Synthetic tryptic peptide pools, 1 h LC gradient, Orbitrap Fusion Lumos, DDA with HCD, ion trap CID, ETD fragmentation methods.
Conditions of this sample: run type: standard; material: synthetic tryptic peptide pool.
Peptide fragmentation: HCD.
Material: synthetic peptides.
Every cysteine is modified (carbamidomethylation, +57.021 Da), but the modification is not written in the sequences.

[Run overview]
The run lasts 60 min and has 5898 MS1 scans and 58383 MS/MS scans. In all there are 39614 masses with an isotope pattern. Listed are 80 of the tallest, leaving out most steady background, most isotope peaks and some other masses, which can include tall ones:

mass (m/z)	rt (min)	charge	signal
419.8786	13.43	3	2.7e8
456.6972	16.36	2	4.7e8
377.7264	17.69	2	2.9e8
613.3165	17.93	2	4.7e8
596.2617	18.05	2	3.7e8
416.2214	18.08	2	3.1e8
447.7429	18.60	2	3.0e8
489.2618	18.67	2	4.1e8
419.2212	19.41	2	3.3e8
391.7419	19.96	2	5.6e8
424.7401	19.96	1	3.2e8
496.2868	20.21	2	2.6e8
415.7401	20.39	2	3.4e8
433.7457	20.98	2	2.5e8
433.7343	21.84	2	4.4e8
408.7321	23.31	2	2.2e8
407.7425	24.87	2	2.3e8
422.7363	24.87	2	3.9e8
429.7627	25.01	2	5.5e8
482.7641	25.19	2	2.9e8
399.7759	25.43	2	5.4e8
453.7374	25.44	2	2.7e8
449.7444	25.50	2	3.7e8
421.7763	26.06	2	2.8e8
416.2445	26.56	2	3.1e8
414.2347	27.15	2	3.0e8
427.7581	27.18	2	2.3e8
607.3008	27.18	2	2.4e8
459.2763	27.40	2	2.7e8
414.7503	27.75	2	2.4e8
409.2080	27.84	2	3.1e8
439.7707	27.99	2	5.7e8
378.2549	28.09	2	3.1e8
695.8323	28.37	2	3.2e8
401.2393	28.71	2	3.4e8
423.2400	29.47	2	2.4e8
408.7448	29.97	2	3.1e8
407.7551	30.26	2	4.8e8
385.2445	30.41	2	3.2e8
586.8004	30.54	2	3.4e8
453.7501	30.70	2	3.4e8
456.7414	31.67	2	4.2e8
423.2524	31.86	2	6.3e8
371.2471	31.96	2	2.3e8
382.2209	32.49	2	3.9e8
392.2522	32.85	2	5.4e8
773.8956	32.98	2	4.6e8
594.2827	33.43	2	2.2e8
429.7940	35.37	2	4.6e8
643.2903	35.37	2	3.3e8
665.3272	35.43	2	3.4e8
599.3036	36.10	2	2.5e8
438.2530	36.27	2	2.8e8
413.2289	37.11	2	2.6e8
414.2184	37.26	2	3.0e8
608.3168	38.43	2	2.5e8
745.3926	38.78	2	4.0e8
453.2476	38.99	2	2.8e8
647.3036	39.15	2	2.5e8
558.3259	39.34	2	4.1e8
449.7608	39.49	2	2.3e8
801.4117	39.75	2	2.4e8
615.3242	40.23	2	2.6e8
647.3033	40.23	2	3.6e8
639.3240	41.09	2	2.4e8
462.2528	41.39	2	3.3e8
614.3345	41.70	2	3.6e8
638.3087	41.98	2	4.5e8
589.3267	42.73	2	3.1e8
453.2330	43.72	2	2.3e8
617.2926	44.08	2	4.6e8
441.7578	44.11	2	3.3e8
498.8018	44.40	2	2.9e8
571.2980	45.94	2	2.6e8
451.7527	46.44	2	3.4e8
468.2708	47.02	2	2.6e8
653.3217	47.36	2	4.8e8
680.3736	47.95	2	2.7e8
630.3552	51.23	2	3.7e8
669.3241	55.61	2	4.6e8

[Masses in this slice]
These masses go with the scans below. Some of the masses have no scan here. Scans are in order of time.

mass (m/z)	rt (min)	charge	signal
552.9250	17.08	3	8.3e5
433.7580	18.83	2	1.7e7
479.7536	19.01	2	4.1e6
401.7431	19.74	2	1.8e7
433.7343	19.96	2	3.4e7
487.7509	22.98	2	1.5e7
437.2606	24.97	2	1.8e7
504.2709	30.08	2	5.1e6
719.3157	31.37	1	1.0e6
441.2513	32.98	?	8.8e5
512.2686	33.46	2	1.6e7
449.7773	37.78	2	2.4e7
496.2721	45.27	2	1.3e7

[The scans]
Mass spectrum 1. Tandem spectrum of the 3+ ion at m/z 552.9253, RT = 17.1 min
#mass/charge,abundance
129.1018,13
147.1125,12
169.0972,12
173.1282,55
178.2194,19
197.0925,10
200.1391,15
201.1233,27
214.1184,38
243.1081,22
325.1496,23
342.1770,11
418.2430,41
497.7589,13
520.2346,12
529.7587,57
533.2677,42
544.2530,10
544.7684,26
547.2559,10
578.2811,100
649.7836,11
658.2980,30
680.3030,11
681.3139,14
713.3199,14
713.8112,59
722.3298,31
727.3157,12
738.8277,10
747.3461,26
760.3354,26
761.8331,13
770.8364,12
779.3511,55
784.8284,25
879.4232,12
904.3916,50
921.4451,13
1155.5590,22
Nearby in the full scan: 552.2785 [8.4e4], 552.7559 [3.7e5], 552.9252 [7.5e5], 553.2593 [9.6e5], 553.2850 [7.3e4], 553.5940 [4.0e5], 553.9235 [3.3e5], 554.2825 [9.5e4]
Plausible peptides:
#1 VNQCPHQLM(+15.99)N(+0.98)GVSR - 99%
Fragment ions:
578.2811 y(10)^2
713.8112 y(12)-17^2
529.7587 y(9)^2
779.3511 y(13)^2
533.2677 y(5)
418.2430 y(4)
214.1184 b(2)
722.3298 y(12)^2
658.2980 y(11)^2
747.3461 y(13)-64^2
325.1496 b(3)-17
243.1081 internal-NQ
1155.5590 y(10)
713.3199 y(12)-18^2
497.7589 y(9)-64^2
921.4451 y(8)
770.8364 y(13)-17^2
342.1770 b(3)
680.3030 y(6)
649.7836 y(11)-17^2
197.0925 b(2)-17

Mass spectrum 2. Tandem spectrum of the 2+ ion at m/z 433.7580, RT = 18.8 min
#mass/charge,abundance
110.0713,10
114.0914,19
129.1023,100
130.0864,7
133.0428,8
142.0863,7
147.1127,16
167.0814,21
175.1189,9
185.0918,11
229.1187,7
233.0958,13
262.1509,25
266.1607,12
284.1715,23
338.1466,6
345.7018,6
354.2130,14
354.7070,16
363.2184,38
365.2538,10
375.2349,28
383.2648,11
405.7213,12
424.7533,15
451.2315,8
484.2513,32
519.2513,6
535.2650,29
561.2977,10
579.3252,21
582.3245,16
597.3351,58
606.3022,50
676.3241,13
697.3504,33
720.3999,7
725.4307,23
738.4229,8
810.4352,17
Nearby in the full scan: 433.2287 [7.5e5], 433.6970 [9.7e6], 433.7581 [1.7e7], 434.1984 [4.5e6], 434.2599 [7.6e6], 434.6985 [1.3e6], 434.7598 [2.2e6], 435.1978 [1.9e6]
Plausible peptides:
#1 (+42.01)-VKLAEHK - 85%
Fragment ions:
129.1023 y(1)-18
597.3351 y(5)
363.2184 y(6)^2
484.2513 y(4)
725.4307 y(6)
284.1715 y(2)
579.3252 y(5)-18
114.0914 a(1)
354.7070 y(6)-17^2
147.1127 y(1)
424.7533 precursor-18^2
354.2130 y(6)-18^2
266.1607 y(2)-18
383.2648 b(3)
365.2538 b(3)-18
110.0713 imm. H
451.2315 internal-LAEH
130.0864 y(1)-17
720.3999 b(6)
142.0863 b(1)
338.1466 internal-AEH

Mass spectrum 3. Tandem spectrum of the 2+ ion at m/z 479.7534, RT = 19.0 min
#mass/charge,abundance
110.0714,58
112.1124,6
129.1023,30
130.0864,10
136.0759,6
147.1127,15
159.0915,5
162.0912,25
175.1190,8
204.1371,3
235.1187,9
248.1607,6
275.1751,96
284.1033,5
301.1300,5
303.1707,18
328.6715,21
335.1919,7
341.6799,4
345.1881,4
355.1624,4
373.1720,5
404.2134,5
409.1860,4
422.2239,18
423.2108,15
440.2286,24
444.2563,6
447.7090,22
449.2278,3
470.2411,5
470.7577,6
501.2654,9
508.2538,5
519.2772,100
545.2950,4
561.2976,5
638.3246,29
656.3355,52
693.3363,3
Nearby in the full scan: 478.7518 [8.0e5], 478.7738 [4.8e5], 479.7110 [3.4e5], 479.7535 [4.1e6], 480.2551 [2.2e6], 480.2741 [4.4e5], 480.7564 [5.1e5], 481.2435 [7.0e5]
Plausible peptides:
#1 (+26.02)-LYHPSSTK - 75%
Fragment ions:
519.2772 y(5)
275.1751 a(2)
110.0714 imm. H
656.3355 y(6)
129.1023 y(1)-18
638.3246 y(6)-18
440.2286 b(3)
328.6715 y(6)^2
422.2239 y(4)
303.1707 b(2)
147.1127 y(1)
130.0864 y(1)-17
235.1187 internal-HP
501.2654 y(5)-18
335.1919 y(3)
112.1124 a(1)
136.0759 imm. Y
248.1607 y(2)
404.2134 y(4)-18
301.1300 internal-YH
373.1720 internal-PSST
409.1860 internal-HPSS
693.3363 b(6)-18

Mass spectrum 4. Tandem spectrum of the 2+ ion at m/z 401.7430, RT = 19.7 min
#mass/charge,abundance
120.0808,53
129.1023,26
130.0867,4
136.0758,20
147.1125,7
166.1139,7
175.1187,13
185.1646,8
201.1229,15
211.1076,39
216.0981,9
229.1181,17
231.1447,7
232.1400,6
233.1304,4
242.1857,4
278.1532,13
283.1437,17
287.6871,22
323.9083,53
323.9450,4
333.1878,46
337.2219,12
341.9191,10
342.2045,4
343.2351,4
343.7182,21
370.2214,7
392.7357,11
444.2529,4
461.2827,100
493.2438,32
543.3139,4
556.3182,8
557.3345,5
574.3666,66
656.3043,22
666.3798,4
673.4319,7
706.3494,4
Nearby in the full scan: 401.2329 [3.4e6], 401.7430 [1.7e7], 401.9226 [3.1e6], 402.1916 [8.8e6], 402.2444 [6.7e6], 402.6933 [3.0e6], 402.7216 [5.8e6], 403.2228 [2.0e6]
Plausible peptides:
#1 (+42.01)-SVIKTGR - 60%
#2 EVLSARK - 25%
More than one sequence is compatible with the scan.
Fragment ions, assuming the first:
461.2827 y(4)
574.3666 y(5)
333.1878 y(3)
211.1076 b(2)-18
287.6871 y(5)^2
229.1181 b(2)
201.1229 a(2)
175.1187 y(1)
337.2219 y(6)^2
392.7357 precursor-18^2
231.1447 y(4)^2
673.4319 y(6)
232.1400 y(2)
557.3345 y(5)-17
444.2529 y(4)-17
343.2351 internal-IKT
342.2045 b(3)
242.1857 internal-IK

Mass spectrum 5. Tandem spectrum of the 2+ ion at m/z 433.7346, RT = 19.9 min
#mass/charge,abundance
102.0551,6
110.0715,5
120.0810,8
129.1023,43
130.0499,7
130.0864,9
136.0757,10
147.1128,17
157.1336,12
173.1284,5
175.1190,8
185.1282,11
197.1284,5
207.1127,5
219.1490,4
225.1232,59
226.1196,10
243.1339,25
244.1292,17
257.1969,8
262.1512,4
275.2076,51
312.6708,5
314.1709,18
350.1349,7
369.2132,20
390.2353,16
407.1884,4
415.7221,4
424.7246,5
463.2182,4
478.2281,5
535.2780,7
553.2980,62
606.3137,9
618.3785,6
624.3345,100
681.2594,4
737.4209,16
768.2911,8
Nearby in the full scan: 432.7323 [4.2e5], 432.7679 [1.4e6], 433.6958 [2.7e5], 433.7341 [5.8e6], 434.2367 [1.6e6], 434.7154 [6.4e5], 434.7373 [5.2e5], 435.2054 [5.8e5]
Plausible peptides:
#1 (+42.01)-SLAYDKK - 90%
Fragment ions:
624.3345 y(5)
553.2980 y(4)
225.1232 b(2)-18
275.2076 y(2)
129.1023 y(1)-18
243.1339 b(2)
369.2132 y(6)^2
314.1709 b(3)
147.1128 y(1)
244.1292 internal-DK
737.4209 y(6)
390.2353 y(3)
157.1336 internal-LA-28
185.1282 internal-LA
136.0757 imm. Y
130.0864 y(1)-17
257.1969 y(2)-18
130.0499 b(1)
350.1349 internal-AYD
102.0551 a(1)
312.6708 y(5)^2
478.2281 internal-AYDK
424.7246 precursor-18^2
463.2182 internal-LAYD

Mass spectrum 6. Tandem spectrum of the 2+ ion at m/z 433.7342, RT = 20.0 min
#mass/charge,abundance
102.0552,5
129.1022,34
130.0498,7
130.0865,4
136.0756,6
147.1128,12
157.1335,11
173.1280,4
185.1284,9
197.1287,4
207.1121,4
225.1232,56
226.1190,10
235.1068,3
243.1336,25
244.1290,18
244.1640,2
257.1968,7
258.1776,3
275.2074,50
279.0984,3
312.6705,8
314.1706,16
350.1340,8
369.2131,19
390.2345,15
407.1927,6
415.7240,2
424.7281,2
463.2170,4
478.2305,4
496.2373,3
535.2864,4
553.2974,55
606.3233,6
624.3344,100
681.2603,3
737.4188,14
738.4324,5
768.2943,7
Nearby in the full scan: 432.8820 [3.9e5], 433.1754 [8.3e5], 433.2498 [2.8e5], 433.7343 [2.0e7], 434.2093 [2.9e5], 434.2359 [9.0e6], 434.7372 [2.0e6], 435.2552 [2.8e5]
Same precursor as scan 5 and at about the same time. The peaks in common include that scan's y(1), y(2), y(3), y(4), y(5), y(5)^2, y(6) and y(6)^2.
Plausible peptides:
#1 (+42.01)-SLAYDKK - 90%
Fragment ions:
624.3344 y(5)
225.1232 b(2)-18
553.2974 y(4)
275.2074 y(2)
129.1022 y(1)-18
243.1336 b(2)
369.2131 y(6)^2
244.1290 internal-DK
314.1706 b(3)
390.2345 y(3)
737.4188 y(6)
147.1128 y(1)
157.1335 internal-LA-28
185.1284 internal-LA
312.6705 y(5)^2
350.1340 internal-AYD
130.0498 b(1)
257.1968 y(2)-18
606.3233 y(5)-18
407.1927 internal-YDK
136.0756 imm. Y
102.0552 a(1)
130.0865 y(1)-17
207.1121 internal-AY-28
478.2305 internal-AYDK
463.2170 internal-LAYD
535.2864 y(4)-18
235.1068 internal-AY
279.0984 internal-YD
258.1776 y(2)-17
424.7281 precursor-18^2

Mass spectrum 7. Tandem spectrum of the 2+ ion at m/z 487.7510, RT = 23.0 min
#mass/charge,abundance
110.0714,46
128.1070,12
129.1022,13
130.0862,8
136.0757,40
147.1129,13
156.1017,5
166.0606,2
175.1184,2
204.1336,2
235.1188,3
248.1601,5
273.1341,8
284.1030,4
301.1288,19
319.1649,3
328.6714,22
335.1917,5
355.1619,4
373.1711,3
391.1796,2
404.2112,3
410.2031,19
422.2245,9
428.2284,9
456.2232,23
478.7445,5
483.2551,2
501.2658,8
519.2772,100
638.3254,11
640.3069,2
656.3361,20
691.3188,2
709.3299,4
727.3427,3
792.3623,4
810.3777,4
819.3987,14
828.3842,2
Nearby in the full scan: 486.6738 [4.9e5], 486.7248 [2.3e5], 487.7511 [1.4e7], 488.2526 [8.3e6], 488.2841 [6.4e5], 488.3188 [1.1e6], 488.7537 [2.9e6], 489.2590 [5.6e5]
Plausible peptides:
#1 (+42.01)-LYHPSSTK - 85%
Fragment ions:
519.2772 y(5)
110.0714 imm. H
136.0757 imm. Y
456.2232 b(3)
328.6714 y(6)^2
656.3361 y(6)
410.2031 y(7)^2
301.1288 internal-YH
819.3987 y(7)
129.1022 y(1)-18
147.1129 y(1)
128.1070 a(1)
638.3254 y(6)-18
428.2284 a(3)
422.2245 y(4)
501.2658 y(5)-18
273.1341 internal-YH-28
130.0862 y(1)-17
248.1601 y(2)
156.1017 b(1)
335.1917 y(3)
478.7445 precursor-18^2
709.3299 b(6)-18
810.3777 b(7)-18
727.3427 b(6)
235.1188 internal-HP
373.1711 internal-PSST
319.1649 b(2)
404.2112 y(4)-18
640.3069 b(5)
828.3842 b(7)

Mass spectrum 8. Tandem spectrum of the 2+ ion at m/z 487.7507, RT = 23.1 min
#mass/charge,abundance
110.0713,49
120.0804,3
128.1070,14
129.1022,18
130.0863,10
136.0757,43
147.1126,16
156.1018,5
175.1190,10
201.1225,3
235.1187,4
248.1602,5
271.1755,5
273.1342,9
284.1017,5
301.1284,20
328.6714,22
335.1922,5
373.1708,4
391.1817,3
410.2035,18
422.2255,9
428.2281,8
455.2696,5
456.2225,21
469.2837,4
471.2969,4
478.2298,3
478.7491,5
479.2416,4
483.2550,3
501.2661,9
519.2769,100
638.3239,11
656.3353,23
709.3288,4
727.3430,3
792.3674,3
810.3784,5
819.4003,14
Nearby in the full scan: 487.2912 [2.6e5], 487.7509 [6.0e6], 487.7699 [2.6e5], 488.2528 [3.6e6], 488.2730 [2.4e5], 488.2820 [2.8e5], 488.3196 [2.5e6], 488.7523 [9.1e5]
The same precursor as scan 7 and at about the same time. Shared peaks include scan 7's y(2), y(3), y(4), y(5), y(6), y(6)^2, y(7) and y(7)^2.
Plausible peptides:
#1 (+42.01)-LYHPSSTK - 90%
Fragment ions:
519.2769 y(5)
110.0713 imm. H
136.0757 imm. Y
656.3353 y(6)
328.6714 y(6)^2
456.2225 b(3)
301.1284 internal-YH
410.2035 y(7)^2
129.1022 y(1)-18
147.1126 y(1)
819.4003 y(7)
128.1070 a(1)
638.3239 y(6)-18
130.0863 y(1)-17
273.1342 internal-YH-28
501.2661 y(5)-18
422.2255 y(4)
428.2281 a(3)
478.7491 precursor-18^2
335.1922 y(3)
248.1602 y(2)
156.1018 b(1)
810.3784 b(7)-18
479.2416 precursor-17^2
235.1187 internal-HP
709.3288 b(6)-18
373.1708 internal-PSST
727.3430 b(6)

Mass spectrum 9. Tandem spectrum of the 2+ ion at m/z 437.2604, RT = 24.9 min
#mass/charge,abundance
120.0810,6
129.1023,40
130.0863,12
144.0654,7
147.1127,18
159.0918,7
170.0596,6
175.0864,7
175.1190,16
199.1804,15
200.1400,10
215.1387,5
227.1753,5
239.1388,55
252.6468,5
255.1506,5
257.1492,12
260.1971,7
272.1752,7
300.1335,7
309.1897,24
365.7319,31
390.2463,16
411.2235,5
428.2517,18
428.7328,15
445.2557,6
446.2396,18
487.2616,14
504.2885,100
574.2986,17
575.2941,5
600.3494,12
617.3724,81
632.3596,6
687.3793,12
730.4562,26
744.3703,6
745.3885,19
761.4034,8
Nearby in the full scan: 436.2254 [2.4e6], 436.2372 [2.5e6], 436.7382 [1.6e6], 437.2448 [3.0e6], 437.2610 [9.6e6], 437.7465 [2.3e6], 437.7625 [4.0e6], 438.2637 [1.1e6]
Plausible peptides:
#1 (+42.01)-TLLNSKR - 90%
Fragment ions:
504.2885 y(4)
617.3724 y(5)
239.1388 b(2)-18
365.7319 y(6)^2
730.4562 y(6)
309.1897 y(5)^2
428.2517 precursor-18^2
175.1190 y(1)
390.2463 y(3)
199.1804 internal-LL-28
487.2616 y(4)-17
257.1492 b(2)
600.3494 y(5)-17
144.0654 b(1)
252.6468 y(4)^2
227.1753 internal-LL

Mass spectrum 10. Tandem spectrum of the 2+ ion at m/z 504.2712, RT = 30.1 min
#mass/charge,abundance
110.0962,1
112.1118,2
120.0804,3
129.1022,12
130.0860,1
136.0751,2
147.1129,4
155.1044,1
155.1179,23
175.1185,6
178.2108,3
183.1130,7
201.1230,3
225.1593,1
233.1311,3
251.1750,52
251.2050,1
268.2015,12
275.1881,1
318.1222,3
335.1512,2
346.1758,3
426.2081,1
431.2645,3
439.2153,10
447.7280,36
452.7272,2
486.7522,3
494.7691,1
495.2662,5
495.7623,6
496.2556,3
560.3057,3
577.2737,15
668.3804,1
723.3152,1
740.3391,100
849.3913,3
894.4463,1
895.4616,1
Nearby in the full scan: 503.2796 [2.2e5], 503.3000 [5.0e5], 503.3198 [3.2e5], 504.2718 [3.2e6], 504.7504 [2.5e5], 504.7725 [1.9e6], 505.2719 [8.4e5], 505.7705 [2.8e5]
Plausible peptides: not identified

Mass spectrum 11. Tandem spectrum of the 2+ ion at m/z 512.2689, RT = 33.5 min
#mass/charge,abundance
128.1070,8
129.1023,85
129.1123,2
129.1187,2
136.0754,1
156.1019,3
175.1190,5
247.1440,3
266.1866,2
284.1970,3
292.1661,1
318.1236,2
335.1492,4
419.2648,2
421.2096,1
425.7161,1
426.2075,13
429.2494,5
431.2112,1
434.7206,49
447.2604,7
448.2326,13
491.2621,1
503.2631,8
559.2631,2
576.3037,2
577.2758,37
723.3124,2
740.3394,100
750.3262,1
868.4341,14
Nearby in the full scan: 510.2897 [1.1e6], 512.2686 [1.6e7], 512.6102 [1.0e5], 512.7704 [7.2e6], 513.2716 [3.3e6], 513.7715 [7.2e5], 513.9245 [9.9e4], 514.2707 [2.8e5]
Plausible peptides:
#1 (+42.01)-LKYELCR - 90%
Fragment ions:
740.3394 y(5)
434.7206 y(6)^2
577.2758 y(4)
868.4341 y(6)
448.2326 y(3)
426.2075 y(6)-17^2
128.1070 a(1)
503.2631 precursor-18^2
447.2604 b(3)
429.2494 b(3)-18
175.1190 y(1)
335.1492 y(2)
284.1970 b(2)
156.1019 b(1)
419.2648 a(3)
129.1123 imm. R
576.3037 b(4)
318.1236 y(2)-17
723.3124 y(5)-17
266.1866 b(2)-18
559.2631 y(4)-18
292.1661 internal-KY
431.2112 y(3)-17
136.0754 imm. Y
421.2096 internal-KYE
425.7161 y(6)-18^2

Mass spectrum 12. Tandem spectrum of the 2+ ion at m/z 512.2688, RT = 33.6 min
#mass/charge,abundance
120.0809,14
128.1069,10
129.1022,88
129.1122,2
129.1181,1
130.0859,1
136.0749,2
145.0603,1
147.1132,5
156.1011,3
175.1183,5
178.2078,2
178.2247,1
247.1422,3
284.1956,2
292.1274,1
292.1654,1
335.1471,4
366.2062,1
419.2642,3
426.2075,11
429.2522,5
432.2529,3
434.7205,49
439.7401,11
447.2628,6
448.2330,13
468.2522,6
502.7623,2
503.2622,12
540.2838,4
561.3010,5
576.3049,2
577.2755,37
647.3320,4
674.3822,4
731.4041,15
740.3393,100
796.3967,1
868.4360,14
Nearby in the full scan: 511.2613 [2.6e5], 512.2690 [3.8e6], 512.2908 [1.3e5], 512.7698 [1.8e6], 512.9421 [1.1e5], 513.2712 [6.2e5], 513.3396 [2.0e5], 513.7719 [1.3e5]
Same precursor as scan 11 and at about the same time. The peaks in common include scan 11's b(4), y(1), y(2), y(3), y(4), y(5), y(6) and y(6)^2.
Plausible peptides:
#1 (+42.01)-LKYELCR - 90%
Fragment ions:
740.3393 y(5)
434.7205 y(6)^2
577.2755 y(4)
868.4360 y(6)
448.2330 y(3)
503.2622 precursor-18^2
426.2075 y(6)-17^2
128.1069 a(1)
447.2628 b(3)
175.1183 y(1)
429.2522 b(3)-18
335.1471 y(2)
156.1011 b(1)
419.2642 a(3)
284.1956 b(2)
129.1122 imm. R
136.0749 imm. Y
576.3049 b(4)
292.1654 internal-KY

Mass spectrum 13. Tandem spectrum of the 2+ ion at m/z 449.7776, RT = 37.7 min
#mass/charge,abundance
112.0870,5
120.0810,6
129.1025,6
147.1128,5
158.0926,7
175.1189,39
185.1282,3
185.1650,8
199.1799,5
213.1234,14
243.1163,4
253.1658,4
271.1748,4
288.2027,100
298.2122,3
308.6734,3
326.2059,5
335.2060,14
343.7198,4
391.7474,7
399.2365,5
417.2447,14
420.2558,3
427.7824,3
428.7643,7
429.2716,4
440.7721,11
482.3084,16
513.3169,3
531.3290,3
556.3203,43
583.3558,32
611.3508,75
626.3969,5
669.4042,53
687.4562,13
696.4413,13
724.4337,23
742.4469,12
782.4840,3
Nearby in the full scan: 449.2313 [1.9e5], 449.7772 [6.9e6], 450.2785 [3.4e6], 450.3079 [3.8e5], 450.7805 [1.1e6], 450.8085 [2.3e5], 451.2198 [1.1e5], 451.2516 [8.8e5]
Plausible peptides:
#1 (+42.01)-GIIRELR - 45%
#2 (+42.01)-GLLRELR - 45%
The sequence fits with Ile and with Leu.
Fragment ions, assuming the first:
288.2027 y(2)
611.3508 b(5)
669.4042 y(5)-17
556.3203 y(4)-17
175.1189 y(1)
583.3558 a(5)
724.4337 b(6)
482.3084 b(4)
335.2060 y(5)-17^2
417.2447 y(3)
213.1234 b(2)
696.4413 a(6)
440.7721 precursor-18^2
391.7474 y(6)-17^2
158.0926 y(1)-17
112.0870 imm. R-17
326.2059 b(3)
399.2365 y(3)-18
271.1748 y(2)-17
343.7198 y(5)^2
782.4840 y(6)-17
298.2122 a(3)
185.1282 a(2)

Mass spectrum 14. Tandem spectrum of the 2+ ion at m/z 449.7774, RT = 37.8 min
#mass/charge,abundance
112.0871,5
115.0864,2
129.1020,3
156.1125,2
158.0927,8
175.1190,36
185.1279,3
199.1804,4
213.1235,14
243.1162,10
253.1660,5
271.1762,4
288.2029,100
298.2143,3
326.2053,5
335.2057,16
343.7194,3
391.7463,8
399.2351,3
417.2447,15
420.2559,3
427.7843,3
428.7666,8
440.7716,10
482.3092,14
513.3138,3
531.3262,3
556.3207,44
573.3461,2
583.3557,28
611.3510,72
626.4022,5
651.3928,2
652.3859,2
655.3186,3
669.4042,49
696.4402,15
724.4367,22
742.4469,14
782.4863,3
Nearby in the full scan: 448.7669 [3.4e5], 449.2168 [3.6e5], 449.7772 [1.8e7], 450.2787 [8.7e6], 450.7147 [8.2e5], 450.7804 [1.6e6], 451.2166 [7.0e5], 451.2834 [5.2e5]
Plausible peptides:
#1 (+42.01)-GIIRELR - 45%
#2 (+42.01)-GLLRELR - 45%
The sequence fits with Ile and with Leu.
Fragment ions, assuming the first:
288.2029 y(2)
611.3510 b(5)
669.4042 y(5)-17
556.3207 y(4)-17
175.1190 y(1)
583.3557 a(5)
724.4367 b(6)
335.2057 y(5)-17^2
417.2447 y(3)
696.4402 a(6)
482.3092 b(4)
213.1235 b(2)
440.7716 precursor-18^2
158.0927 y(1)-17
391.7463 y(6)-17^2
112.0871 imm. R-17
326.2053 b(3)
271.1762 y(2)-17
298.2143 a(3)
399.2351 y(3)-18
343.7194 y(5)^2
782.4863 y(6)-17
185.1279 a(2)
573.3461 y(4)

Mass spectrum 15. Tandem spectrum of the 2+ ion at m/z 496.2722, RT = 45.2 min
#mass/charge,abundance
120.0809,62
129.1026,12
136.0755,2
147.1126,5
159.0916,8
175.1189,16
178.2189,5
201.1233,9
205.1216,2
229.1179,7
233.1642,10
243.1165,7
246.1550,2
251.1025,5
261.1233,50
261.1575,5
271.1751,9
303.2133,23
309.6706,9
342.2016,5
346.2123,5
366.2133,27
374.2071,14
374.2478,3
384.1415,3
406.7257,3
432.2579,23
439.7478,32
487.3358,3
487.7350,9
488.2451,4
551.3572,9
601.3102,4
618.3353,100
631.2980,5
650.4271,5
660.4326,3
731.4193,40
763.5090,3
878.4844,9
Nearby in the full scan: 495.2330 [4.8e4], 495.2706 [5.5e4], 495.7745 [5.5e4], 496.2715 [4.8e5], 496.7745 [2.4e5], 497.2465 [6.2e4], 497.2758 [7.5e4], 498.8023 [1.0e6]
Plausible peptides:
#1 (+42.01)-AFLWEKR - 85%
Fragment ions:
618.3353 y(4)
120.0809 imm. F
261.1233 b(2)
731.4193 y(5)
439.7478 y(6)^2
366.2133 y(5)^2
303.2133 y(2)
432.2579 y(3)
175.1189 y(1)
374.2071 b(3)
233.1642 internal-FL-28
878.4844 y(6)
309.6706 y(4)^2
159.0916 imm. W
261.1575 internal-FL
346.2123 a(3)
601.3102 y(4)-17

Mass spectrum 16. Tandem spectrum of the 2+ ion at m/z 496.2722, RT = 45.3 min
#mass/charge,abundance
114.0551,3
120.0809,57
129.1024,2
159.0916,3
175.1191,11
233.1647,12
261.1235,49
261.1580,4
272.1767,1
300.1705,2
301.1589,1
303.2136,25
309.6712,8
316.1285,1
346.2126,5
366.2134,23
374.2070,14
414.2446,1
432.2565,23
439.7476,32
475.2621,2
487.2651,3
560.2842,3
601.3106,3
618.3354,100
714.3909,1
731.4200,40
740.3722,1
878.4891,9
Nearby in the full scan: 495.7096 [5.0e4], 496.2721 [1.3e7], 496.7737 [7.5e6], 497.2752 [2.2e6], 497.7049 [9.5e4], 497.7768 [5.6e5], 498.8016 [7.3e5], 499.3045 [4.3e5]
Same precursor as scan 15 and at about the same time. Shared peaks include scan 15's y(2), y(3), y(4), y(4)^2, y(5), y(5)^2, y(6) and y(6)^2.
Plausible peptides:
#1 (+42.01)-AFLWEKR - 85%
Fragment ions:
618.3354 y(4)
120.0809 imm. F
261.1235 b(2)
731.4200 y(5)
439.7476 y(6)^2
303.2136 y(2)
366.2134 y(5)^2
432.2565 y(3)
374.2070 b(3)
233.1647 internal-FL-28
175.1191 y(1)
878.4891 y(6)
309.6712 y(4)^2
346.2126 a(3)
261.1580 internal-FL
159.0916 imm. W
487.2651 precursor-18^2
601.3106 y(4)-17
560.2842 b(4)
114.0551 b(1)
300.1705 internal-LW
316.1285 internal-WE
714.3909 y(5)-17
272.1767 internal-LW-28
414.2446 y(3)-18
301.1589 y(4)-17^2

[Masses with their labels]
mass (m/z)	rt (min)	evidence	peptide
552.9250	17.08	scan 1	VNQCPHQLM(+15.99)N(+0.98)GVSR
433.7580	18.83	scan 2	(+42.01)-VKLAEHK
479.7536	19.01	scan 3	(+26.02)-LYHPSSTK (uncertain)
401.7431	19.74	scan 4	(+42.01)-SVIKTGR (uncertain)
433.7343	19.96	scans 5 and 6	(+42.01)-SLAYDKK
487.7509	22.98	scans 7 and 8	(+42.01)-LYHPSSTK
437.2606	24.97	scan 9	(+42.01)-TLLNSKR
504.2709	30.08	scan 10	unlabelled
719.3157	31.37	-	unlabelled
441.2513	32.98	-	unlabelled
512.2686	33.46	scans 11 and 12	(+42.01)-LKYELCR
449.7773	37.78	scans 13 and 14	(+42.01)-GIIRELR (I or L uncertain)
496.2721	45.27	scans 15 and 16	(+42.01)-AFLWEKR